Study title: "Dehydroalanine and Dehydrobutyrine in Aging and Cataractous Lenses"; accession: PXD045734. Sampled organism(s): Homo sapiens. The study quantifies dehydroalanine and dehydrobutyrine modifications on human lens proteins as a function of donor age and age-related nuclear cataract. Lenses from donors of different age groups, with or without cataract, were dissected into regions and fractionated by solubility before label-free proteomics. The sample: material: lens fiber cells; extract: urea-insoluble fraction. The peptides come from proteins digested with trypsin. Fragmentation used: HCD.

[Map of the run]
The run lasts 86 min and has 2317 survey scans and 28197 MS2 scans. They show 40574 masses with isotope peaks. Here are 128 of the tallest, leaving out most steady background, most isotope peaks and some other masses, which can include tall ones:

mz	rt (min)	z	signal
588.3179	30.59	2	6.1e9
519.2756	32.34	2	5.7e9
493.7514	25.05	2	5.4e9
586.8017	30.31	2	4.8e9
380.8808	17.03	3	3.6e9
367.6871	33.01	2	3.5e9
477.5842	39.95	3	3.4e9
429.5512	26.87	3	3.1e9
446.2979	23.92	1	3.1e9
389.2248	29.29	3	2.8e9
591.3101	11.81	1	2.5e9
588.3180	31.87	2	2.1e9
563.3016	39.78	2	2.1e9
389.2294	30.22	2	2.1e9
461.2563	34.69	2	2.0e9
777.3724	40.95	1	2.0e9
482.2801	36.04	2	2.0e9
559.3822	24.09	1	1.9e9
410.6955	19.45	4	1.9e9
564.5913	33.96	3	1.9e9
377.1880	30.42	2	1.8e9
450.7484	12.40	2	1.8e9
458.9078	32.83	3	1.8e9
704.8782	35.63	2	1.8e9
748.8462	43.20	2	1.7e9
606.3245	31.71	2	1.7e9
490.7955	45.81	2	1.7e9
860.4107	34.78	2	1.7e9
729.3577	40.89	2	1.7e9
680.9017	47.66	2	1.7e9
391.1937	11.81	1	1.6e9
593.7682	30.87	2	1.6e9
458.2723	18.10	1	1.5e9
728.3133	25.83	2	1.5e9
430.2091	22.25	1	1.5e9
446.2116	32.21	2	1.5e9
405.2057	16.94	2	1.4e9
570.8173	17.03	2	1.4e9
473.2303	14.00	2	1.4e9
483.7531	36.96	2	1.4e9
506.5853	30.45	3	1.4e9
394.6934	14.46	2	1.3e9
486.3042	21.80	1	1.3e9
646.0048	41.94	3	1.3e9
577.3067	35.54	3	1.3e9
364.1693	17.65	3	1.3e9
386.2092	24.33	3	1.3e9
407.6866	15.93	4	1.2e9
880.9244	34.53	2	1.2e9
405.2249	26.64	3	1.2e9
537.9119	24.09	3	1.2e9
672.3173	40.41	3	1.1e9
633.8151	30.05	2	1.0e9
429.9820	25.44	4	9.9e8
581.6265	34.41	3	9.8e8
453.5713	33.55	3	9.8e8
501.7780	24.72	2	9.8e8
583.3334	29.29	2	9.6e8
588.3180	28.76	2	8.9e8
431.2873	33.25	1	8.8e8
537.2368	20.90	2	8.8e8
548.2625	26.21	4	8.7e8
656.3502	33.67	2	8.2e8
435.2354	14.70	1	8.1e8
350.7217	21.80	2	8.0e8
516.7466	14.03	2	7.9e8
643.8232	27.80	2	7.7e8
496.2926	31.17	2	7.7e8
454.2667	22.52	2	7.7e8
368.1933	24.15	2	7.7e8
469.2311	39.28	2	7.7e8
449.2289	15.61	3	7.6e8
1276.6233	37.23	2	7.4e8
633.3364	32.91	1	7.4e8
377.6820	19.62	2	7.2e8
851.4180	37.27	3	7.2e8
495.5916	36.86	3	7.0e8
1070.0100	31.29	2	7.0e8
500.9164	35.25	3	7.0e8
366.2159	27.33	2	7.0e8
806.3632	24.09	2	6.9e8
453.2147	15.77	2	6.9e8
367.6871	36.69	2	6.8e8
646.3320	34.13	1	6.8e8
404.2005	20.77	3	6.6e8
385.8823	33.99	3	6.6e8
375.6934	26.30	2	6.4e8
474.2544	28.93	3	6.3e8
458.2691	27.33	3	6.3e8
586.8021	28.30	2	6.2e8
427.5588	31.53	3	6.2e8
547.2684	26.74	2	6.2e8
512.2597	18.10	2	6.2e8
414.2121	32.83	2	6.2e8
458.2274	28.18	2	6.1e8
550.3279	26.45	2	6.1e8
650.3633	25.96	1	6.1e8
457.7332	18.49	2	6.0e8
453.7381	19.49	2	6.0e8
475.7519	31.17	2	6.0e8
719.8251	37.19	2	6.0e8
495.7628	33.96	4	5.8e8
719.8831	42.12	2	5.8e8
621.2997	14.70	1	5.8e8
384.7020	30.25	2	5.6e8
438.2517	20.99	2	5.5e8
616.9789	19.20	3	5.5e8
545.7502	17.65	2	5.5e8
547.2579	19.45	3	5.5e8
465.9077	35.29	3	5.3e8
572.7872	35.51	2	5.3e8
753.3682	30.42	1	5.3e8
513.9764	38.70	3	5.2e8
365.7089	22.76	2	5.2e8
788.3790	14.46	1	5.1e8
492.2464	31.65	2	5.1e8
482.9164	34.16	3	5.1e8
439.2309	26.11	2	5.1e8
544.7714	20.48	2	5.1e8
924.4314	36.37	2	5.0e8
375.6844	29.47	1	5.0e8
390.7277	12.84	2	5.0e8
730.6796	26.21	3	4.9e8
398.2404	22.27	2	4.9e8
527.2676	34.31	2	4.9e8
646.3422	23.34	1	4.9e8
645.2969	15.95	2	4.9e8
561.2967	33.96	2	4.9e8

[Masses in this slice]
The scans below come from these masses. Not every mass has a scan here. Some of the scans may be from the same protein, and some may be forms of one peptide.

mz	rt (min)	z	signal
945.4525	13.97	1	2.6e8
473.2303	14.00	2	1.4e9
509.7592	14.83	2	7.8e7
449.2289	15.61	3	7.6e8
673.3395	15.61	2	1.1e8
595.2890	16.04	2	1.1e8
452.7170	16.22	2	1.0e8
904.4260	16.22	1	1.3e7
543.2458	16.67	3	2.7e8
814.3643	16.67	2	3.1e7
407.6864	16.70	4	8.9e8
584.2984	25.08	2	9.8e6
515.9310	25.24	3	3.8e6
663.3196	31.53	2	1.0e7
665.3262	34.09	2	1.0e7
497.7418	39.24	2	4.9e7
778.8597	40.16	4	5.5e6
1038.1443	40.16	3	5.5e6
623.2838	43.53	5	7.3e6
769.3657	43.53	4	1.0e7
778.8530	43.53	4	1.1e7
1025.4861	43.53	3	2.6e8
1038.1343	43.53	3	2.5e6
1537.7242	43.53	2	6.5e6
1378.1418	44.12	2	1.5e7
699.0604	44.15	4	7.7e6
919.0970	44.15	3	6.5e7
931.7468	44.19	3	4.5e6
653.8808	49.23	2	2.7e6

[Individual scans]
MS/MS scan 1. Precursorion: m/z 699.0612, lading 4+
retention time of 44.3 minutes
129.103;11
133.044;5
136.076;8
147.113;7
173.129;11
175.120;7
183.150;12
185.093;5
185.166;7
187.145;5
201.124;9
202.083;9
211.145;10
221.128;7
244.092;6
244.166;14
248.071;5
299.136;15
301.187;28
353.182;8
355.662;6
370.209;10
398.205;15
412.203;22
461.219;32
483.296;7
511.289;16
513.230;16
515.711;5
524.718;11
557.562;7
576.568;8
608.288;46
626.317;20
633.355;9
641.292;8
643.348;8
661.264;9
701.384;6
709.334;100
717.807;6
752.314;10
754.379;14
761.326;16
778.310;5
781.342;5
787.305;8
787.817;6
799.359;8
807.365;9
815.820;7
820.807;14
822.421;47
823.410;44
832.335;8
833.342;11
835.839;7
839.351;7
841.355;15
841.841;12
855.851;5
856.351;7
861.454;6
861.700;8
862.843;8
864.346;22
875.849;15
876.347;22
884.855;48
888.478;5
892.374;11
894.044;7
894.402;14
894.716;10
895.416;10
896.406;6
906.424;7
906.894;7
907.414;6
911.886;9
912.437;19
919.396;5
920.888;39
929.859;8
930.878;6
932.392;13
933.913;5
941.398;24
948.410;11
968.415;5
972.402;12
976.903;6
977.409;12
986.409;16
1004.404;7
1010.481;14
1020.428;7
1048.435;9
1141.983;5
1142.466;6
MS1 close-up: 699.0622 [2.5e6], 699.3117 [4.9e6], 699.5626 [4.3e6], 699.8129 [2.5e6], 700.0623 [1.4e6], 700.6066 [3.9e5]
Candidates:
  LPSNVDQSALSC[Carbamidomethyl]SLSADGMLTFC[Carbamidomethyl]GPK plus a calcium ion in place of two protons (+37.947 Da), site not determined, probability 0.90
From: Alpha-crystallin A chain (CRYAA, P02489)
Interpreted peaks: 129.10 [y1-H2O] | 133.04 [immonium C(cam)] | 147.11 [y1] | 173.13 [internal LS-CO] | 183.15 [a2] | 185.09 [internal PS] | 201.12 [internal LS] | 202.08 [internal SN] | 211.15 [b2] | 244.09 [internal DQ] | 244.17 [y2] | 248.07 [internal SC[Carbamidomethyl]] | 299.14 [internal PSN] | 301.19 [y3] | 398.21 [internal PSNV] | 461.22 [y4] | 483.30 [a5] | 511.29 [b5] | 513.23 [internal PSNVD] | 608.29 [y5] | 626.32 [b6] | 641.29 [internal PSNVDQ] | 661.26 [y12++] | 709.33 [y6] | 717.81 [y13++] | 752.31 [y14-H2O++] | 754.38 [b7] | 761.33 [y14++] | 822.42 [y7] | 832.34 [y15-H2O++] | 875.85 [y16-H2O++] | 876.35 [y16-NH3++] | 884.86 [y16++] | 895.42 [b9-NH3] | 912.44 [b9] | 932.39 [y17-H2O++] | 941.40 [y17++] | 968.42 [y18-NH3++] | 1010.48 [y9] | 1020.43 [y19++] | 1141.98 [y21++]

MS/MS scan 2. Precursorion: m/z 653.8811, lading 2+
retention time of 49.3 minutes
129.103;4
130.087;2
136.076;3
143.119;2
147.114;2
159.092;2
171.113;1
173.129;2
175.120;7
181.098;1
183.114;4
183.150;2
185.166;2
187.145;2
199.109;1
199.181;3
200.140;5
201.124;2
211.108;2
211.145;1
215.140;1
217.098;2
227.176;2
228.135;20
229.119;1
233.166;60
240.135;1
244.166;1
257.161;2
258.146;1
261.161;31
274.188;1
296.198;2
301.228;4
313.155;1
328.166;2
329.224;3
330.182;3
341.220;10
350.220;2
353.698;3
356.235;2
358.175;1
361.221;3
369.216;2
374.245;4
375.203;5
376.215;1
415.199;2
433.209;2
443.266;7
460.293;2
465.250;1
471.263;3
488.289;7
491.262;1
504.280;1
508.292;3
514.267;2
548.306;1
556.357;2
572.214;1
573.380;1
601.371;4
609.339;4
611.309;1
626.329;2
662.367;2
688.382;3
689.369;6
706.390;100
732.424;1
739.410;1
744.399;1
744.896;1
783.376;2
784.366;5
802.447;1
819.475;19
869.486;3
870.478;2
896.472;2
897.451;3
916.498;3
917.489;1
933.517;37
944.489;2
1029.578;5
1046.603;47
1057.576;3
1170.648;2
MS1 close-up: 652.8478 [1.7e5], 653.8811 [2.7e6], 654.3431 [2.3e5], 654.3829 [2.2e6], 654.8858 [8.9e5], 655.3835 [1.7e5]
Candidates:
  FILNLPTFSVR, probability 0.99
From: Proteasome subunit beta type-2 (PSMB2, P49721)
Interpreted peaks: 171.11 [internal PT-CO] | 175.12 [y1] | 181.10 [internal PT-H2O] | 183.15 [internal LP-CO] | 199.11 [internal PT] | 199.18 [internal IL-CO] | 200.14 [internal LN-CO] | 211.15 [internal LP] | 227.18 [internal IL] | 228.14 [internal LN] | 233.17 [a2] | 257.16 [y2-NH3] | 261.16 [b2] | 274.19 [y2] | 341.22 [internal ILN] | 353.70 [y6++] | 356.24 [b3-H2O] | 361.22 [y3] | 374.25 [b3] | 433.21 [internal PTFS] | 460.29 [a4] | 471.26 [b4-NH3] | 488.29 [b4] | 491.26 [y4-NH3] | 508.29 [y4] | 573.38 [a5] | 601.37 [b5] | 609.34 [y5] | 688.38 [y6-H2O] | 689.37 [y6-NH3] | 706.39 [y6] | 802.45 [y7-NH3] | 819.48 [y7] | 916.50 [y8-NH3] | 933.52 [y8] | 1029.58 [y9-NH3] | 1046.60 [y9]

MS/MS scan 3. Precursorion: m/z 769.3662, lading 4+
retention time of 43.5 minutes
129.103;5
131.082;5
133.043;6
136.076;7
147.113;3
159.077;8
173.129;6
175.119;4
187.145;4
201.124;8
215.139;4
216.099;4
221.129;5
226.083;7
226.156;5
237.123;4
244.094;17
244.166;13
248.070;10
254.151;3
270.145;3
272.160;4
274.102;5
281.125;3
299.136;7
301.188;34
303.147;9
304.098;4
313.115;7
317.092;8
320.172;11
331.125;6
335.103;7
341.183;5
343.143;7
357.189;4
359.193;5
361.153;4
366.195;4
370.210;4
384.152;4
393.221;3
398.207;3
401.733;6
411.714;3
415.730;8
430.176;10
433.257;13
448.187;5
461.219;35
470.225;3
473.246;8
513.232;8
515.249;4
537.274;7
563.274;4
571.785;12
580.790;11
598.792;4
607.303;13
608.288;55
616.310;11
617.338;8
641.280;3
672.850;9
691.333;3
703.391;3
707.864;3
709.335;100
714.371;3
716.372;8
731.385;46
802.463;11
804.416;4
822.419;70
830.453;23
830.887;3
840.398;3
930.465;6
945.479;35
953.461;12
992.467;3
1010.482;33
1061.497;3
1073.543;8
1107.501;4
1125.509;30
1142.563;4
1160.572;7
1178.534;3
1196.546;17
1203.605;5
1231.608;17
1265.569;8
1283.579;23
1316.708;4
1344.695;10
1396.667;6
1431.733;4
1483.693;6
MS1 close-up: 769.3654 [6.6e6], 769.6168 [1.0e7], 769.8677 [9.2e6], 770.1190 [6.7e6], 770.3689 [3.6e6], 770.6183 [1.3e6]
Against scan 1, this peptide measures about 281.22 Da heavier. Shared peaks include scan 1's y1, y2, y3, y4, y5, y6, y7 and y9.
Candidates:
  YRLPSNVDQSALSC[Carbamidomethyl]SLSADGMLTFC[Carbamidomethyl]GPK, probability 0.99
From: Alpha-crystallin A chain (CRYAA, P02489)
Interpreted peaks: 129.10 [y1-H2O] | 131.08 [internal SA-CO] | 133.04 [immonium C(cam)] | 136.08 [immonium Y] | 147.11 [y1] | 159.08 [internal SA] | 173.13 [internal LS-CO] | 187.15 [internal LT-CO] | 201.12 [internal LS] | 215.14 [internal LT] | 216.10 [internal QS] | 226.16 [y2-H2O] | 244.09 [internal DQ] | 244.17 [y2] | 248.07 [internal SC[Carbamidomethyl]] | 254.15 [internal SAL-H2O] | 272.16 [internal SAL] | 274.10 [internal SAD] | 281.13 [internal PSN-H2O] | 299.14 [internal PSN] | 301.19 [y3] | 303.15 [b2-NH3] | 304.10 [internal DGM] | 313.12 [internal DQS-H2O] | 317.09 [internal SC[Carbamidomethyl]S-H2O] | 320.17 [b2] | 331.13 [internal DQS] | 335.10 [internal SC[Carbamidomethyl]S] | 343.14 [internal LSC[Carbamidomethyl]-H2O] | 357.19 [b6-H2O++] | 359.19 [internal SALS] | 361.15 [internal LSC[Carbamidomethyl]] | 366.20 [b6++] | 398.21 [internal PSNV] | 411.71 [y7++] | 415.73 [b7++] | 433.26 [b3] | 448.19 [internal LSC[Carbamidomethyl]S] | 461.22 [y4] | 473.25 [b8++] | 513.23 [internal PSNVD] | 537.27 [b9++] | 571.79 [b10-H2O++] | 580.79 [b10++] | 607.30 [b11-H2O++] | 608.29 [y5] | 616.31 [b11++] | 617.34 [b5] | 672.85 [b12++] | 703.39 [a6] | 709.34 [y6] | 716.37 [b13++] | 731.39 [b6] | 802.46 [a7] | 804.42 [y7-H2O] | 822.42 [y7] | 830.45 [b7] | 830.89 [b15-H2O++] | 945.48 [b8] | 953.46 [y8] | 992.47 [y9-H2O] | 1010.48 [y9] | 1061.50 [b20++] | 1073.54 [b9] | 1107.50 [y10-H2O] | 1125.51 [y10] | 1142.56 [b10-H2O] | 1160.57 [b10] | 1178.53 [y11-H2O] | 1196.55 [y11] | 1231.61 [b11] | 1265.57 [y12-H2O] | 1283.58 [y12] | 1344.70 [b12] | 1396.67 [y13] | 1431.73 [b13] | 1483.69 [y14]

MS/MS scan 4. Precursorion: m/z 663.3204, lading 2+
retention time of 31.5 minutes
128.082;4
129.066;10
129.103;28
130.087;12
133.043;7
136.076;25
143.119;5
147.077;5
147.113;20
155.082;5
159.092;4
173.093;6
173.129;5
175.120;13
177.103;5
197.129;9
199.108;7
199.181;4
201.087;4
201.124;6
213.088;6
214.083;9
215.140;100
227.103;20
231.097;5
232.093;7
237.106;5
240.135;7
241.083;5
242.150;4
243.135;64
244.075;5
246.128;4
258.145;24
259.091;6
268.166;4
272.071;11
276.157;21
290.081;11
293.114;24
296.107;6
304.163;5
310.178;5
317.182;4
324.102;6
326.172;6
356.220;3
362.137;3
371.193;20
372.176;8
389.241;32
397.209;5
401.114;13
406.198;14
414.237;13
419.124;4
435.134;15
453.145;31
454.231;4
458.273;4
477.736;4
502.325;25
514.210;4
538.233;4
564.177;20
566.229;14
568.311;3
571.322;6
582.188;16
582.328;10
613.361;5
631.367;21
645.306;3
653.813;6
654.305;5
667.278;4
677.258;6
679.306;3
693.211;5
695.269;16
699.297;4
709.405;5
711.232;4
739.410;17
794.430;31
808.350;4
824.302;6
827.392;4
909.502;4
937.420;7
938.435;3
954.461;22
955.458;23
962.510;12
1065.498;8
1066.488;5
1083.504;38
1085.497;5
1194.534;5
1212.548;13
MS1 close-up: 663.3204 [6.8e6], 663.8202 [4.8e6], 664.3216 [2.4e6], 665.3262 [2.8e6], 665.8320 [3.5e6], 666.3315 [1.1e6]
Candidates:
  LEEC[Carbamidomethyl]YEIIEK, probability 0.99
From: Phospholipid-transporting ATPase IB (ATP8A2, Q9NTI2)
Interpreted peaks: 129.10 [y1-H2O] | 130.09 [y1-NH3] | 133.04 [immonium C(cam)] | 136.08 [immonium Y] | 147.11 [y1] | 215.14 [a2] | 231.10 [internal EE-CO] | 241.08 [internal EE-H2O] | 243.14 [b2] | 258.15 [y2-H2O] | 259.09 [internal EE] | 272.07 [internal EC[Carbamidomethyl]-H2O] | 276.16 [y2] | 290.08 [internal EC[Carbamidomethyl]] | 293.11 [internal YE] | 296.11 [internal C[Carbamidomethyl]Y-CO] | 324.10 [internal C[Carbamidomethyl]Y] | 356.22 [internal EII] | 372.18 [b3] | 389.24 [y3] | 401.11 [internal EEC[Carbamidomethyl]-H2O] | 406.20 [internal YEI] | 419.12 [internal EEC[Carbamidomethyl]] | 435.13 [internal EC[Carbamidomethyl]Y-H2O] | 453.15 [internal EC[Carbamidomethyl]Y] | 477.74 [y7++] | 502.33 [y4] | 566.23 [internal C[Carbamidomethyl]YEI] | 582.19 [internal EEC[Carbamidomethyl]Y] | 613.36 [y5-H2O] | 631.37 [y5] | 667.28 [a5] | 677.26 [b5-H2O] | 695.27 [b5] | 794.43 [y6] | 954.46 [y7] | 955.46 [y7 iso1] | 1065.50 [y8-H2O] | 1066.49 [y8-NH3] | 1083.50 [y8] | 1194.53 [y9-H2O] | 1212.55 [y9]

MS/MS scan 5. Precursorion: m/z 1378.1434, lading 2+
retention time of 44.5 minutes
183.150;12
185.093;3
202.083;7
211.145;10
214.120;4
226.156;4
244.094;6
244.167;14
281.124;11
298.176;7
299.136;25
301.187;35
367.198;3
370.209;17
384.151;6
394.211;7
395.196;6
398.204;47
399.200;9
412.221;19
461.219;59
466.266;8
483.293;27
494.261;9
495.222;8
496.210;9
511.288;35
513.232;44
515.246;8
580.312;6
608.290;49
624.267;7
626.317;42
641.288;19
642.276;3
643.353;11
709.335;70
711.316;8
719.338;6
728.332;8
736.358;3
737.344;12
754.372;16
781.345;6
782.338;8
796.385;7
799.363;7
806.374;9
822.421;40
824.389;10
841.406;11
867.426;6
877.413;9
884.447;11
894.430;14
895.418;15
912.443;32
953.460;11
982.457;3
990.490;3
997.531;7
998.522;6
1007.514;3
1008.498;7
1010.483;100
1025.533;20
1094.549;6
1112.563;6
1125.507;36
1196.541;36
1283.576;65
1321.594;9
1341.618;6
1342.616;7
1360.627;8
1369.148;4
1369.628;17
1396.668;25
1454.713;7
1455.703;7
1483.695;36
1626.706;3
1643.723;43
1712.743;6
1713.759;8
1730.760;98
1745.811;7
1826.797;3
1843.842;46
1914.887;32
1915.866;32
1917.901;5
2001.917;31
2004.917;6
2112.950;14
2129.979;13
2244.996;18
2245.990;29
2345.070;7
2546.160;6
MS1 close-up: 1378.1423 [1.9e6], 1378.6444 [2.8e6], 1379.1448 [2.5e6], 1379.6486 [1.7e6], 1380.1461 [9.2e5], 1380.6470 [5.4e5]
Compared with scan 1, the neutral mass is about 37.94 Da lighter. Shared peaks include scan 1's b9, y2, y3, y4, y5, y6, y7 and y9.
Candidates:
  LPSNVDQSALSC[Carbamidomethyl]SLSADGMLTFC[Carbamidomethyl]GPK, probability 0.99
From: Alpha-crystallin A chain (CRYAA, P02489)
Interpreted peaks: 183.15 [a2] | 185.09 [internal PS] | 202.08 [internal SN] | 211.15 [b2] | 214.12 [internal NV] | 226.16 [y2-H2O] | 244.09 [internal DQ] | 244.17 [y2] | 281.12 [internal PSN-H2O] | 298.18 [b3] | 299.14 [internal PSN] | 301.19 [y3] | 394.21 [b4-H2O] | 395.20 [b4-NH3] | 398.20 [internal PSNV] | 412.22 [b4] | 461.22 [y4] | 483.29 [a5] | 494.26 [b5-NH3] | 511.29 [b5] | 513.23 [internal PSNVD] | 608.29 [y5] | 626.32 [b6] | 641.29 [internal PSNVDQ] | 709.34 [y6] | 736.36 [b7-H2O] | 737.34 [b7-NH3] | 754.37 [b7] | 822.42 [y7] | 824.39 [b8-NH3] | 841.41 [b8] | 884.45 [a9] | 894.43 [b9-H2O] | 895.42 [b9-NH3] | 912.44 [b9] | 953.46 [y8] | 997.53 [a10] | 1007.51 [b10-H2O] | 1008.50 [b10-NH3] | 1010.48 [y9] | 1025.53 [b10] | 1094.55 [b11-H2O] | 1112.56 [b11] | 1125.51 [y10] | 1196.54 [y11] | 1283.58 [y12] | 1321.59 [y25++] | 1341.62 [b13-H2O] | 1342.62 [b13-H2O iso1] | 1369.15 [prec-H2O++] | 1369.63 [prec-NH3++] | 1396.67 [y13] | 1454.71 [b14-H2O] | 1483.70 [y14] | 1626.71 [y15-NH3] | 1643.72 [y15] | 1712.74 [y16-H2O] | 1713.76 [y16-H2O iso1] | 1730.76 [y16] | 1745.81 [b17] | 1826.80 [y17-NH3] | 1843.84 [y17] | 1914.89 [y18] | 1915.87 [b19-H2O] | 2001.92 [y19] | 2112.95 [y20-NH3] | 2129.98 [y20] | 2245.00 [y21] | 2245.99 [y21 iso1]

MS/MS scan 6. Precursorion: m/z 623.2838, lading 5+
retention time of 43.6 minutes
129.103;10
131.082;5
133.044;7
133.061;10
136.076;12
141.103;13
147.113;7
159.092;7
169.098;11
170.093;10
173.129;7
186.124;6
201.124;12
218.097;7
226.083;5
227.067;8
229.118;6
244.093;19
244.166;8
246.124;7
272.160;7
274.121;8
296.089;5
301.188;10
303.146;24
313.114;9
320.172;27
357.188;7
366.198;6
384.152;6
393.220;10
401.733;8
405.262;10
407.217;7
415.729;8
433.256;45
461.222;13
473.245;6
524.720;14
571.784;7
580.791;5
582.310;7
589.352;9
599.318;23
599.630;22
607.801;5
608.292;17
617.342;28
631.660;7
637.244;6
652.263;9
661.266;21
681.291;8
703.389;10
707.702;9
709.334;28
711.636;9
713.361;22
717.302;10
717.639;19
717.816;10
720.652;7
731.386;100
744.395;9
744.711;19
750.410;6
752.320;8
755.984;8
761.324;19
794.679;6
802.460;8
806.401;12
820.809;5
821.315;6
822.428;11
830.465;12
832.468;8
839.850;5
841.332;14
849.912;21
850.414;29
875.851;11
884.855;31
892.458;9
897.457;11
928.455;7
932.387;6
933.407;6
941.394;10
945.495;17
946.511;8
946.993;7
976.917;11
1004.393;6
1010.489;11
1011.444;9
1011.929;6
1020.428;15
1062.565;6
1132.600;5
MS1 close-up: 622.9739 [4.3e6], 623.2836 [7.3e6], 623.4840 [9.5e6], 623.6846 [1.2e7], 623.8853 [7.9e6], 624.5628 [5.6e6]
Against scan 3, this peptide measures about 37.95 Da heavier. The peaks in common include that scan's y1, y2, y3, y4, y5, y6, y7 and y9.
Candidates:
  YRLPSNVDQSALSC[Carbamidomethyl]SLSADGMLTFC[Carbamidomethyl]GPK with a calcium ion in place of two protons (+37.947 Da) (unlocalised), probability 0.90
From: Alpha-crystallin A chain (CRYAA, P02489)
Interpreted peaks: 129.10 [y1-H2O] | 133.04 [immonium C(cam)] | 136.08 [immonium Y] | 147.11 [y1] | 173.13 [internal LS-CO] | 201.12 [internal LS] | 244.09 [internal DQ] | 244.17 [y2] | 272.16 [internal SAL] | 301.19 [y3] | 303.15 [b2-NH3] | 320.17 [b2] | 357.19 [b6-H2O++] | 366.20 [b6++] | 405.26 [a3] | 407.22 [b7-NH3++] | 415.73 [b7++] | 433.26 [b3] | 461.22 [y4] | 473.25 [b8++] | 571.78 [b10-H2O++] | 580.79 [b10++] | 607.80 [b11-NH3++] | 608.29 [y5] | 617.34 [b5] | 652.26 [y12-H2O++] | 661.27 [y12++] | 703.39 [a6] | 709.33 [y6] | 717.82 [y13++] | 731.39 [b6] | 752.32 [y14-H2O++] | 761.32 [y14++] | 802.46 [a7] | 822.43 [y7] | 830.47 [b7] | 841.33 [y15++] | 875.85 [y16-H2O++] | 884.86 [y16++] | 928.46 [b8-NH3] | 932.39 [y17-H2O++] | 941.39 [y17++] | 976.92 [y18++] | 1010.49 [y9] | 1011.93 [y19-NH3++] | 1020.43 [y19++]

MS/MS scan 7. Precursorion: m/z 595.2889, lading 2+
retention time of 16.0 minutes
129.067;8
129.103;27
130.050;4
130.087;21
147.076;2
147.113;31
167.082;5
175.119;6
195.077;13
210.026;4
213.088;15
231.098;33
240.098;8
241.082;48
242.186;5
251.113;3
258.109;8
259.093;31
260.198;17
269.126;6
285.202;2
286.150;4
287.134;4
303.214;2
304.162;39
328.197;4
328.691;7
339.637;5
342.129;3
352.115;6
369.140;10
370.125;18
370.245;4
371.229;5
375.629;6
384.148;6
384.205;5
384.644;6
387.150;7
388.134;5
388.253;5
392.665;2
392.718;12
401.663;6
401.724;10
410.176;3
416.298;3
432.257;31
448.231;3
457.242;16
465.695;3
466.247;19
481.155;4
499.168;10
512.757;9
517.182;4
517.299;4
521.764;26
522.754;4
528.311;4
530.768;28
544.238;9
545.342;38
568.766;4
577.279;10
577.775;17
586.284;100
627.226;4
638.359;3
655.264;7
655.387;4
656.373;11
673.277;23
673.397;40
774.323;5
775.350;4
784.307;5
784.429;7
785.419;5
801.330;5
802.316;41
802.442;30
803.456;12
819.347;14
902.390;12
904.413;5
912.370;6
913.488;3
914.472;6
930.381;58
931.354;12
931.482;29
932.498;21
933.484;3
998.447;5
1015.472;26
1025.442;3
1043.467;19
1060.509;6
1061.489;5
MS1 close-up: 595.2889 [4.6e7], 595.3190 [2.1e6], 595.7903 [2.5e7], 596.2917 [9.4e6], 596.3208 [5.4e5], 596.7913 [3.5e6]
Candidates:
  EREEEEQLK, probability 0.99
From: Gap junction alpha-3 protein (GJA3, Q9Y6H8)
Interpreted peaks: 129.10 [y1-H2O] | 130.09 [y1-NH3] | 147.11 [y1] | 242.19 [y2-H2O] | 260.20 [y2] | 269.13 [b2-NH3] | 286.15 [b2] | 369.14 [internal EEQ-H2O] | 370.13 [internal EEE-H2O] | 370.25 [y3-H2O] | 371.23 [y3-NH3] | 387.15 [internal EEQ] | 388.13 [internal EEE] | 388.25 [y3] | 392.67 [b6-H2O++] | 401.66 [b6++] | 465.70 [b7++] | 517.30 [y4] | 521.76 [y8-H2O++] | 530.77 [y8++] | 544.24 [b4] | 586.28 [prec-H2O++] | 655.26 [b5-H2O] | 673.28 [b5] | 774.32 [a6] | 784.31 [b6-H2O] | 802.32 [b6] | 902.39 [a7] | 904.41 [y7] | 912.37 [b7-H2O] | 930.38 [b7] | 1015.47 [a8] | 1025.44 [b8-H2O] | 1043.47 [b8] | 1060.51 [y8]

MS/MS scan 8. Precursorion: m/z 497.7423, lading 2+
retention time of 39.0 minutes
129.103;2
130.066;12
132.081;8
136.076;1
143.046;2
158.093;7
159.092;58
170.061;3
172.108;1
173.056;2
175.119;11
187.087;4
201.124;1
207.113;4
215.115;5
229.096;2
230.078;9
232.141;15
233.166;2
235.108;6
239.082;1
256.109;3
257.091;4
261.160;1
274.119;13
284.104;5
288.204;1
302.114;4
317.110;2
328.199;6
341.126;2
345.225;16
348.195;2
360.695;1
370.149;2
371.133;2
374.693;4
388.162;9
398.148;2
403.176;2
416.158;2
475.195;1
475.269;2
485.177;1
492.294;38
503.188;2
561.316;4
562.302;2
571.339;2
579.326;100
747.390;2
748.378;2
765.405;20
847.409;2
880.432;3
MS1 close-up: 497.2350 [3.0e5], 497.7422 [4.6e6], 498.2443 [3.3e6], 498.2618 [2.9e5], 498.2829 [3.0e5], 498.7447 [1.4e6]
Candidates:
  [Carbamidomethyl]-GDWSFLGR, probability 0.90
From: Gap junction alpha-3 protein (GJA3, Q9Y6H8)
Interpreted peaks: 158.09 [y1-NH3] | 159.09 [immonium W] | 175.12 [y1] | 207.11 [internal SF-CO] | 215.12 [y2-NH3] | 230.08 [b2] | 232.14 [y2] | 233.17 [internal FL-CO] | 235.11 [internal SF] | 256.11 [internal WS-H2O] | 261.16 [internal FL] | 274.12 [internal WS] | 302.11 [internal DW] | 328.20 [y3-NH3] | 345.23 [y3] | 348.20 [internal SFL] | 374.69 [y6-NH3++] | 388.16 [a3] | 398.15 [b3-H2O] | 416.16 [b3] | 475.20 [a4] | 475.27 [y4-NH3] | 485.18 [b4-H2O] | 492.29 [y4] | 503.19 [b4] | 561.32 [y5-H2O] | 562.30 [y5-NH3] | 579.33 [y5] | 747.39 [y6-H2O] | 748.38 [y6-NH3] | 765.41 [y6] | 880.43 [y7]

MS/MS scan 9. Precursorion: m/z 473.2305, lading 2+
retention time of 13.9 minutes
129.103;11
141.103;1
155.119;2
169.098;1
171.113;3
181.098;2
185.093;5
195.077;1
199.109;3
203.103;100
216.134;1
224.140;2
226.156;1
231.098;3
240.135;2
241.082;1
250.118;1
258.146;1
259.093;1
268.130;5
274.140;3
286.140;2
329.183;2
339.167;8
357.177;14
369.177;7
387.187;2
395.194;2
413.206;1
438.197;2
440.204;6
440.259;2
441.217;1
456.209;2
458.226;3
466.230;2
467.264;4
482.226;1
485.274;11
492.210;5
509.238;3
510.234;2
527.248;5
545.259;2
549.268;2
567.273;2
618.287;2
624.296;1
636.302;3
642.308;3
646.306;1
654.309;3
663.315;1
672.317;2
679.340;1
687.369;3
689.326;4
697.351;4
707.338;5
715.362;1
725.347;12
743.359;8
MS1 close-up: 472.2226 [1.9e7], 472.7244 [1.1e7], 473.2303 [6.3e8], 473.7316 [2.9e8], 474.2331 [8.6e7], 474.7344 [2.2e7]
Candidates:
  EEKPTSAPS, probability 0.95
From: Alpha-crystallin A chain (CRYAA, P02489)
Interpreted peaks: 141.10 [internal AP-CO] | 169.10 [internal AP] | 171.11 [internal PT-CO] | 181.10 [internal PT-H2O] | 185.09 [y2-H2O] | 199.11 [internal PT] | 203.10 [y2] | 226.16 [internal KP] | 231.10 [a2] | 240.14 [internal EK-H2O] | 241.08 [b2-H2O] | 258.15 [internal EK] | 259.09 [b2] | 268.13 [internal PTS-H2O] | 274.14 [y3] | 286.14 [internal PTS] | 357.18 [internal PTSA] | 369.18 [b3-H2O] | 387.19 [b3] | 466.23 [b4-H2O] | 567.27 [b5-H2O] | 654.31 [b6-H2O] | 672.32 [b6] | 687.37 [y7] | 715.36 [a7] | 725.35 [b7-H2O] | 743.36 [b7]

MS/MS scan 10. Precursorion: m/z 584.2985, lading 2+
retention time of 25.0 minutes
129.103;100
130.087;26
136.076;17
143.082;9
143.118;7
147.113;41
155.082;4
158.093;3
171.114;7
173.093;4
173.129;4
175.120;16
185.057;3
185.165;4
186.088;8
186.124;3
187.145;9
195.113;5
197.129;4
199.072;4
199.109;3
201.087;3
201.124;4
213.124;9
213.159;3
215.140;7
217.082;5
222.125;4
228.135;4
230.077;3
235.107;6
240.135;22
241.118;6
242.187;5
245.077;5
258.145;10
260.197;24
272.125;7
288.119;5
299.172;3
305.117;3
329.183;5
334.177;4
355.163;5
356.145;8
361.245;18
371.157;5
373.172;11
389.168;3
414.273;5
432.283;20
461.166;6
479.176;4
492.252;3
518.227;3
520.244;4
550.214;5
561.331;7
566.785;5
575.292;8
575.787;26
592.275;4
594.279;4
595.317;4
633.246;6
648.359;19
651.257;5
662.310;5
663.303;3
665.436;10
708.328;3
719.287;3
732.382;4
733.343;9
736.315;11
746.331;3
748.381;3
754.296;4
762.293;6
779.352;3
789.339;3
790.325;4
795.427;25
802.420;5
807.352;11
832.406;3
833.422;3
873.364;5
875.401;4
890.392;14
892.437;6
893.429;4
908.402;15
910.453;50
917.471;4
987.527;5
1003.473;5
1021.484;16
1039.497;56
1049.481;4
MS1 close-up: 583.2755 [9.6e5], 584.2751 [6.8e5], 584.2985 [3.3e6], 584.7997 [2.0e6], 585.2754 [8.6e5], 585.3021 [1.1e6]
Candidates:
  KEDFSEATLK, probability 0.99
From: Quinone oxidoreductase PIG3 (TP53I3, Q53FA7)
Interpreted peaks: 129.10 [y1-H2O] | 130.09 [y1-NH3] | 147.11 [y1] | 155.08 [internal AT-H2O] | 173.09 [internal AT] | 187.15 [internal TL-CO] | 197.13 [internal TL-H2O] | 199.07 [internal SE-H2O] | 201.09 [internal EA] | 215.14 [internal TL] | 217.08 [internal SE] | 235.11 [internal FS] | 240.14 [b2-H2O] | 241.12 [b2-NH3] | 242.19 [y2-H2O] | 245.08 [internal ED] | 258.15 [b2] | 260.20 [y2] | 288.12 [internal SEA] | 355.16 [b3-H2O] | 356.15 [b3-NH3] | 361.25 [y3] | 373.17 [b3] | 389.17 [internal SEAT] | 414.27 [y4-H2O] | 432.28 [y4] | 479.18 [internal EDFS] | 520.24 [b4] | 561.33 [y5] | 575.29 [prec-H2O++] | 575.79 [prec-NH3++] | 648.36 [y6] | 719.29 [b6-NH3] | 736.32 [b6] | 789.34 [b7-H2O] | 790.33 [b7-NH3] | 795.43 [y7] | 807.35 [b7] | 890.39 [b8-H2O] | 892.44 [y8-H2O] | 893.43 [y8-NH3] | 908.40 [b8] | 910.45 [y8] | 1003.47 [b9-H2O] | 1021.48 [b9] | 1039.50 [y9]

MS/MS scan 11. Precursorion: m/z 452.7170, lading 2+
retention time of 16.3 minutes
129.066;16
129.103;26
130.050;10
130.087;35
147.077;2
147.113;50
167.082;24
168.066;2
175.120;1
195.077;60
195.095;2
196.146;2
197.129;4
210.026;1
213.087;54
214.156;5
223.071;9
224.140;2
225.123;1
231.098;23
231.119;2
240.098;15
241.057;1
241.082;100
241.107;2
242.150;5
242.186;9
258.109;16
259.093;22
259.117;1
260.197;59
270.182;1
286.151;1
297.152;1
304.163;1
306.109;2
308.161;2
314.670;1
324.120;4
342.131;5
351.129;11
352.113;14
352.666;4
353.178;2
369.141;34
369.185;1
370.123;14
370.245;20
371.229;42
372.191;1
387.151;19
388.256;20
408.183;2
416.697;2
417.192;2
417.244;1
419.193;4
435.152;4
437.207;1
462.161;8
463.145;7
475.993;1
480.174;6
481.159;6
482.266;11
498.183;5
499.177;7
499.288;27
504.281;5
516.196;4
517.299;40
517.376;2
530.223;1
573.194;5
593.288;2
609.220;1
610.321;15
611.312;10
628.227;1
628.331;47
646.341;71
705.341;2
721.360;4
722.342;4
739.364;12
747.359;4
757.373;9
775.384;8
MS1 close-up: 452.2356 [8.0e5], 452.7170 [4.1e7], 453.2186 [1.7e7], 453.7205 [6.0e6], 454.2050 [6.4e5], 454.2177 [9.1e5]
Against scan 7, the neutral mass is about 285.14 Da lighter. The peaks in common include that scan's y1, y2, y3 and y4. Moved by the same mass: that scan's b4 to 259.09 (b2 here), y8 to 775.38 (y6 here).
Candidates:
  EEEEQLK, probability 0.99
From: Gap junction alpha-3 protein (GJA3, Q9Y6H8) (or a close relative)
Interpreted peaks: 129.10 [y1-H2O] | 130.09 [y1-NH3] | 147.11 [y1] | 214.16 [internal QL-CO] | 231.10 [a2] | 240.10 [internal EQ-H2O] | 241.08 [b2-H2O] | 242.15 [internal QL] | 242.19 [y2-H2O] | 258.11 [internal EQ] | 259.09 [b2] | 260.20 [y2] | 314.67 [y5-H2O++] | 369.14 [internal EEQ-H2O] | 370.12 [b3-H2O] | 370.25 [y3-H2O] | 371.23 [y3-NH3] | 387.15 [internal EEQ] | 388.26 [y3] | 499.29 [y4-H2O] | 516.20 [internal EEEQ] | 517.30 [y4] | 628.33 [y5-H2O] | 646.34 [y5] | 757.37 [y6-H2O] | 775.38 [y6]

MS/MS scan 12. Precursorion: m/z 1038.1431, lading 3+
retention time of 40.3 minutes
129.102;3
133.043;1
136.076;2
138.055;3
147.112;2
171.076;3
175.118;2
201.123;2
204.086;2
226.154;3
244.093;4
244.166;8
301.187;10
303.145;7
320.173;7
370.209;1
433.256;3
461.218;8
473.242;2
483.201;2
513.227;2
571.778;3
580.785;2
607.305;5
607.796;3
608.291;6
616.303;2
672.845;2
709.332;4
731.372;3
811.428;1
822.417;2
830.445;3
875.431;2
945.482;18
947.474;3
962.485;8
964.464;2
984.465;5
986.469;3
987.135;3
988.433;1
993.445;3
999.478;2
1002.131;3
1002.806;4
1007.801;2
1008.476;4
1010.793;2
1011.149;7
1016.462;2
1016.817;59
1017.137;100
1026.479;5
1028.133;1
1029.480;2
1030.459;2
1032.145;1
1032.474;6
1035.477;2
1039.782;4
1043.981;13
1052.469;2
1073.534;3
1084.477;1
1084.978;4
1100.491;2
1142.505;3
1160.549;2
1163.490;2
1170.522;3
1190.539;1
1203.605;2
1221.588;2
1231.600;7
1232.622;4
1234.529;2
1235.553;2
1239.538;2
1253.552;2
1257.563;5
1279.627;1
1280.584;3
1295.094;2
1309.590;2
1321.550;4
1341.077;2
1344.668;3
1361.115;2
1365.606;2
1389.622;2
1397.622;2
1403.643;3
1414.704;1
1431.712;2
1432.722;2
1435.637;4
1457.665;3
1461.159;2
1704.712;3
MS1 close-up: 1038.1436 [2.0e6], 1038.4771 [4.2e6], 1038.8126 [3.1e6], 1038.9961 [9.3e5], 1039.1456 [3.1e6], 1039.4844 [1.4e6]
Relative to scan 3, the neutral mass is about 37.97 Da heavier. Recurring here: that scan's b13, y1, y2, y3, y4, y5, y6 and y7. Moved by the same mass: scan 3's y10 to 1163.49, y11 to 1234.53, y12 to 1321.55.
Candidates:
  YRLPSNVDQSALSC[Carbamidomethyl]SLSADGM[Oxidation]LTFC[Carbamidomethyl]GPK plus a sodium ion in place of a proton (+21.982 Da), site not determined, probability 0.90
From: Alpha-crystallin A chain (CRYAA, P02489)
Interpreted peaks: 129.10 [y1-H2O] | 133.04 [immonium C(cam)] | 136.08 [immonium Y] | 147.11 [y1] | 226.15 [y2-H2O] | 244.17 [y2] | 301.19 [y3] | 303.15 [b2-NH3] | 320.17 [b2] | 433.26 [b3] | 461.22 [y4] | 473.24 [b8++] | 513.23 [internal PSNVD] | 571.78 [b10-H2O++] | 580.79 [b10++] | 607.31 [b11-H2O++] | 607.80 [b11-NH3++] | 608.29 [y5] | 616.30 [b11++] | 672.85 [b12++] | 709.33 [y6] | 731.37 [b6] | 822.42 [y7] | 830.45 [b7] | 945.48 [b8] | 1008.48 [y9-H2O] | 1026.48 [y9] | 1032.15 [prec-H2O+++] | 1032.47 [prec-NH3+++] | 1035.48 [b19-NH3++] | 1043.98 [b19++] | 1052.47 [y20-CH4SO++] | 1073.53 [b9] | 1084.48 [y20++] | 1160.55 [b10] | 1163.49 [y10] | 1170.52 [y11-CH4SO] | 1203.61 [a11] | 1231.60 [b11] | 1234.53 [y11] | 1239.54 [y23-H2O++] | 1321.55 [y12] | 1344.67 [b12] | 1397.62 [b25-H2O++] | 1414.70 [b13-NH3] | 1431.71 [b13] | 1432.72 [b13 iso1] | 1457.67 [y14-CH4SO]

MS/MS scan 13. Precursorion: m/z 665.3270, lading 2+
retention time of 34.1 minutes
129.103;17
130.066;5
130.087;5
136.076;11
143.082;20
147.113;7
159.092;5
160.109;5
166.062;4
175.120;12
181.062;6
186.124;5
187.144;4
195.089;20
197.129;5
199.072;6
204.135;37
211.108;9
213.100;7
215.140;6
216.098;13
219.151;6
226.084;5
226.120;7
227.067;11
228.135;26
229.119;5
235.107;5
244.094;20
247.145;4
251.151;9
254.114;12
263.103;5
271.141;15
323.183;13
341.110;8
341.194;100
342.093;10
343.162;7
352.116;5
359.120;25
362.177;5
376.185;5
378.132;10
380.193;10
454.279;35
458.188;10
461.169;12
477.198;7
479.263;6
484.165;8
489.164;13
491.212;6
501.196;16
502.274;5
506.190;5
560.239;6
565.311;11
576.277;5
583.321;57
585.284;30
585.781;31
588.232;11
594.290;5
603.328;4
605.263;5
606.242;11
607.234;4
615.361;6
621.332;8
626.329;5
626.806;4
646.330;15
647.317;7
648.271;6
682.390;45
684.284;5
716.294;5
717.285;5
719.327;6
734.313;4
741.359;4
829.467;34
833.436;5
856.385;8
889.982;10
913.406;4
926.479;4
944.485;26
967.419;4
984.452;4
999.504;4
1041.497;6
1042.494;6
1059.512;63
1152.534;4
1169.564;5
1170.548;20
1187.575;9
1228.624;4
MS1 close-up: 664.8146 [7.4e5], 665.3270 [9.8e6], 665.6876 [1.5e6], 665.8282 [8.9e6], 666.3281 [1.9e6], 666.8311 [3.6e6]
Candidates:
  [Carbamyl]-VQDDFVEIHGK, probability 0.85
From: Alpha-crystallin A chain (CRYAA, P02489)
Interpreted peaks: 129.10 [y1-H2O] | 130.09 [y1-NH3] | 143.08 [b1] | 147.11 [y1] | 186.12 [y2-H2O] | 195.09 [internal HG] | 204.14 [y2] | 211.11 [internal VE-H2O] | 216.10 [internal QD-CO] | 219.15 [internal FV-CO] | 229.12 [internal VE] | 235.11 [internal DF-CO] | 244.09 [internal QD] | 247.15 [internal FV] | 251.15 [internal IH] | 254.11 [b2-NH3] | 263.10 [internal DF] | 271.14 [b2] | 323.18 [y3-H2O] | 341.19 [y3] | 359.12 [internal QDD] | 376.19 [internal FVE] | 378.13 [internal DDF] | 380.19 [internal EIH] | 454.28 [y4] | 477.20 [internal DDFV] | 479.26 [internal VEIH] | 484.17 [b4-NH3] | 491.21 [internal DFVE] | 501.20 [b4] | 506.19 [internal QDDF] | 565.31 [y5-H2O] | 583.32 [y5] | 585.28 [y10-H2O++] | 585.78 [y10-NH3++] | 594.29 [y10++] | 648.27 [b5] | 682.39 [y6] | 829.47 [y7] | 926.48 [y8-H2O] | 944.49 [y8] | 1041.50 [y9-H2O] | 1042.49 [y9-NH3] | 1059.51 [y9] | 1169.56 [y10-H2O] | 1170.55 [y10-NH3] | 1187.58 [y10]

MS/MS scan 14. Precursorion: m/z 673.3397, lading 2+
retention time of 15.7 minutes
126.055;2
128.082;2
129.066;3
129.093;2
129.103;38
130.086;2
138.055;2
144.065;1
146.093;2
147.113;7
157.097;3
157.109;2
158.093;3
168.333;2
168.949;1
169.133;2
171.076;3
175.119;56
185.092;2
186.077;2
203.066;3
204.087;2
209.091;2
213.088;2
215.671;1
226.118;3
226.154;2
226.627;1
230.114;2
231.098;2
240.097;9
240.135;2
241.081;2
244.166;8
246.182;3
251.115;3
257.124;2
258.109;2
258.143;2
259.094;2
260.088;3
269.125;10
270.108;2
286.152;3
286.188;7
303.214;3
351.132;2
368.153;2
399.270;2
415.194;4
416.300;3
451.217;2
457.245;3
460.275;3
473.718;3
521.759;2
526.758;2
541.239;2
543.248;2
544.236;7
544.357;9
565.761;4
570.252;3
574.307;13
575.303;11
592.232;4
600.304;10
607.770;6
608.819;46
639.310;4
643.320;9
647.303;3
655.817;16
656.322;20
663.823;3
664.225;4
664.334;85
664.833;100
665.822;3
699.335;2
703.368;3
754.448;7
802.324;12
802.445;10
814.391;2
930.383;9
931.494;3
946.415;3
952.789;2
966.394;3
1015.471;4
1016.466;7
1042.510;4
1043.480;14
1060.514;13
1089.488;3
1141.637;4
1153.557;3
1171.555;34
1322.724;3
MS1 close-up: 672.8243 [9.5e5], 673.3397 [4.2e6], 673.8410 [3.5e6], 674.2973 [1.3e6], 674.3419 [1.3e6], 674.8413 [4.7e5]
Compared with scan 7, the neutral mass is about 156.10 Da heavier. Shared peaks include scan 7's b2, b4, b6, b7 and b8. Moved by the same mass, divided by the ion's charge: that scan's y1 to 303.21 (y2 here), y2 to 416.30 (y3 here), y3 to 544.36 (y4 here), y7 to 1060.51 (y8 here), y8++ to 608.82 (y9++ here).
Candidates:
  EREEEEQLKR, probability 0.99
From: Gap junction alpha-3 protein (GJA3, Q9Y6H8)
Interpreted peaks: 157.11 [y1-H2O] | 158.09 [y1-NH3] | 175.12 [y1] | 230.11 [internal EQ-CO] | 231.10 [internal EE-CO] | 240.10 [internal EQ-H2O] | 241.08 [internal EE-H2O] | 258.11 [internal EQ] | 259.09 [internal EE] | 269.13 [b2-NH3] | 286.15 [b2] | 286.19 [y2-NH3] | 303.21 [y2] | 399.27 [y3-NH3] | 415.19 [b3] | 416.30 [y3] | 457.25 [y7-H2O++] | 521.76 [y8-H2O++] | 544.24 [b4] | 544.36 [y4] | 600.30 [y9-NH3++] | 608.82 [y9++] | 664.33 [prec-H2O++] | 664.83 [prec-NH3++] | 802.32 [b6] | 802.45 [y6] | 930.38 [b7] | 931.49 [y7] | 1015.47 [a8] | 1042.51 [y8-H2O] | 1043.48 [b8] | 1060.51 [y8] | 1153.56 [b9-H2O] | 1171.56 [b9]

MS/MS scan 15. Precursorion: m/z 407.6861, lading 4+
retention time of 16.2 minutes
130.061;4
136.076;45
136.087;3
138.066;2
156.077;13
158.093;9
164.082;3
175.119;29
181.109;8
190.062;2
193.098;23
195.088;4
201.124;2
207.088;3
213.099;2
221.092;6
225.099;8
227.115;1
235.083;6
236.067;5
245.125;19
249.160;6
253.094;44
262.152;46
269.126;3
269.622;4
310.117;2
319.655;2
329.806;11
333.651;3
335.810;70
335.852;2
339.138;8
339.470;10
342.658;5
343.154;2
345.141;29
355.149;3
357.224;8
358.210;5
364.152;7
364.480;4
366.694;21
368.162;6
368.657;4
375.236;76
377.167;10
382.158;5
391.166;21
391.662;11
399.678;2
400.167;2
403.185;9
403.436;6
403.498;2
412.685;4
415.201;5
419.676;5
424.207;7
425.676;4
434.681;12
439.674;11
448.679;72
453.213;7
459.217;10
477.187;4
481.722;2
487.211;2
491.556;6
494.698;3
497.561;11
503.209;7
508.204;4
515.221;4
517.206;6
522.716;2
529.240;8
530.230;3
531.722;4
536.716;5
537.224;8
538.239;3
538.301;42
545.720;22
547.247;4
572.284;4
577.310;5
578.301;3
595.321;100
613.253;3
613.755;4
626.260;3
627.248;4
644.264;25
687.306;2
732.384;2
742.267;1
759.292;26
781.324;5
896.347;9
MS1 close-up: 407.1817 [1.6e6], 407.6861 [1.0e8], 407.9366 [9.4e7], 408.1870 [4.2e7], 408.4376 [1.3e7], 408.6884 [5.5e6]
Candidates:
  HN[Deamidated]ERQDDHGYISR, probability 0.90
From: Alpha-crystallin A chain (CRYAA, P02489)
Interpreted peaks: 136.08 [immonium Y] | 158.09 [y1-NH3] | 175.12 [y1] | 193.10 [internal GY-CO] | 195.09 [internal HG] | 201.12 [internal IS] | 221.09 [internal GY] | 225.10 [a2] | 235.08 [b2-H2O] | 236.07 [b2-NH3] | 245.13 [y2-NH3] | 253.09 [b2] | 262.15 [y2] | 269.62 [b4++] | 310.12 [internal DHG] | 333.65 [b5++] | 345.14 [b8+++] | 357.22 [y3-H2O] | 358.21 [y3-NH3] | 364.15 [b9+++] | 366.69 [y6++] | 375.24 [y3] | 382.16 [b6-H2O++] | 391.17 [b6++] | 403.19 [prec-H2O++++] | 403.44 [prec-H2O++++ iso1] | 415.20 [y7-H2O++] | 424.21 [y7++] | 439.67 [b7-H2O++] | 448.68 [b7++] | 459.22 [y11+++] | 481.72 [y8++] | 497.56 [y12+++] | 508.20 [b8-H2O++] | 515.22 [internal RQDD] | 517.21 [b8++] | 529.24 [internal N[Deamidated]ERQ] | 536.72 [b9-H2O++] | 538.24 [b4] | 538.30 [y4] | 545.72 [b9++] | 577.31 [y5-H2O] | 595.32 [y5] | 627.25 [b10++] | 732.38 [y6] | 781.32 [b6] | 896.35 [b7]

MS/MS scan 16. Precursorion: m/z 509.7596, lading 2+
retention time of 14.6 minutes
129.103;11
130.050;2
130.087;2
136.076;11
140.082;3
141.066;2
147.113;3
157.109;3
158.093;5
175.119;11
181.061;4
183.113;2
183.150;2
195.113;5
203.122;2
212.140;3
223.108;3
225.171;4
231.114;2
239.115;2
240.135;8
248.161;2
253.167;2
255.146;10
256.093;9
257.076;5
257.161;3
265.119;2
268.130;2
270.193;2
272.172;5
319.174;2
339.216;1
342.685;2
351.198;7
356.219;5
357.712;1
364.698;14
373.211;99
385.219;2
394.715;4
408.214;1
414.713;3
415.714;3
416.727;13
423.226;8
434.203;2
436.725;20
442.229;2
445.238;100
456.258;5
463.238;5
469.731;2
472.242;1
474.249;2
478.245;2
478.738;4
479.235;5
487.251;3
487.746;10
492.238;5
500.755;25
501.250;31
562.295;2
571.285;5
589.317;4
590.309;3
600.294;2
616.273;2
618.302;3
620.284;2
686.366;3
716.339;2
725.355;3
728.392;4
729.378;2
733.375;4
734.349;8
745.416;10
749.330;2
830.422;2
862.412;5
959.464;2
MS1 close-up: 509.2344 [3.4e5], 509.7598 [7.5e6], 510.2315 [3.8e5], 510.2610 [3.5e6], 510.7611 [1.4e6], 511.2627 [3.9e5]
Candidates:
  RN[Deamidated]LADC[Carbamidomethyl]LR, probability 0.60
From: Proteasome subunit beta type-2 (PSMB2, P49721), if the peptide is right
Interpreted peaks: 157.11 [y1-H2O] | 158.09 [y1-NH3] | 175.12 [y1] | 270.19 [y2-H2O] | 385.22 [b3] | 456.26 [b4] | 500.76 [prec-H2O++] | 501.25 [prec-NH3++] | 571.29 [b5] | 729.38 [y6-H2O] | 862.41 [y7]

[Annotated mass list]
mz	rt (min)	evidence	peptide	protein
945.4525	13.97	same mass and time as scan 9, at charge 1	EEKPTSAPS	CRYAA
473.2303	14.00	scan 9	EEKPTSAPS	CRYAA
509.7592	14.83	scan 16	RN[Deamidated]LADC[Carbamidomethyl]LR (uncertain)	PSMB2, if the peptide is right
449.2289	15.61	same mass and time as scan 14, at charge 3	EREEEEQLKR	GJA3
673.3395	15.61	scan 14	EREEEEQLKR	GJA3
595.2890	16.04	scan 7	EREEEEQLK	GJA3
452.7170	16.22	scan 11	EEEEQLK	GJA3 (or a close relative)
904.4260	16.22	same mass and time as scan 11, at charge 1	EEEEQLK	GJA3 (or a close relative)
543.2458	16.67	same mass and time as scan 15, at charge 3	HN[Deamidated]ERQDDHGYISR	CRYAA
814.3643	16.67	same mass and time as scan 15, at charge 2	HN[Deamidated]ERQDDHGYISR	CRYAA
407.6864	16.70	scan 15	HN[Deamidated]ERQDDHGYISR	CRYAA
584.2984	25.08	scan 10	KEDFSEATLK	TP53I3
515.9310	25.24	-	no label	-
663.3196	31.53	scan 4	LEEC[Carbamidomethyl]YEIIEK	ATP8A2
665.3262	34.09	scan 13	[Carbamyl]-VQDDFVEIHGK	CRYAA
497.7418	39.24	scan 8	[Carbamidomethyl]-GDWSFLGR	GJA3
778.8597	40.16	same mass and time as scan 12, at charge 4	YRLPSNVDQSALSC[Carbamidomethyl]SLSADGM[Oxidation]LTFC[Carbamidomethyl]GPK with a sodium ion in place of a proton (+21.982 Da); the site is not settled	CRYAA
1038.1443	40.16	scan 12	YRLPSNVDQSALSC[Carbamidomethyl]SLSADGM[Oxidation]LTFC[Carbamidomethyl]GPK, carrying a sodium ion in place of a proton (+21.982 Da) at an undetermined site	CRYAA
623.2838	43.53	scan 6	YRLPSNVDQSALSC[Carbamidomethyl]SLSADGMLTFC[Carbamidomethyl]GPK with a calcium ion in place of two protons (+37.947 Da); the site is not settled	CRYAA
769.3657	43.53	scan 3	YRLPSNVDQSALSC[Carbamidomethyl]SLSADGMLTFC[Carbamidomethyl]GPK	CRYAA
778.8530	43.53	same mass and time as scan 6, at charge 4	YRLPSNVDQSALSC[Carbamidomethyl]SLSADGMLTFC[Carbamidomethyl]GPK + a calcium ion in place of two protons (+37.947 Da) (site open)	CRYAA
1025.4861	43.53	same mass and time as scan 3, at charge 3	YRLPSNVDQSALSC[Carbamidomethyl]SLSADGMLTFC[Carbamidomethyl]GPK	CRYAA
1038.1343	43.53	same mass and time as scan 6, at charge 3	YRLPSNVDQSALSC[Carbamidomethyl]SLSADGMLTFC[Carbamidomethyl]GPK + a calcium ion in place of two protons (+37.947 Da) (site open)	CRYAA
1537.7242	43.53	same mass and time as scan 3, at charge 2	YRLPSNVDQSALSC[Carbamidomethyl]SLSADGMLTFC[Carbamidomethyl]GPK	CRYAA
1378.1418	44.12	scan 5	LPSNVDQSALSC[Carbamidomethyl]SLSADGMLTFC[Carbamidomethyl]GPK	CRYAA
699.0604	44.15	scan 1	LPSNVDQSALSC[Carbamidomethyl]SLSADGMLTFC[Carbamidomethyl]GPK plus a calcium ion in place of two protons (+37.947 Da), site not determined	CRYAA
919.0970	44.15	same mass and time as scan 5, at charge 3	LPSNVDQSALSC[Carbamidomethyl]SLSADGMLTFC[Carbamidomethyl]GPK	CRYAA
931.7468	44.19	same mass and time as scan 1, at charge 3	LPSNVDQSALSC[Carbamidomethyl]SLSADGMLTFC[Carbamidomethyl]GPK with a calcium ion in place of two protons (+37.947 Da); the site is not settled	CRYAA
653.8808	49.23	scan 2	FILNLPTFSVR	PSMB2

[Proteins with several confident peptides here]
- Scans 1, 3, 5, 6, 9, 12, 13 and 15: 5 peptides of Alpha-crystallin A chain (CRYAA, P02489). These scans cover residues 89-112, 118-145 and 164-172 of its 173 residues.
- Scans 7, 8, 11 and 14: 4 peptides of Gap junction alpha-3 protein (GJA3, Q9Y6H8). These scans cover residues 2-9 and 108-117 of its 435 residues. 1 of the peptides could also come from a close relative.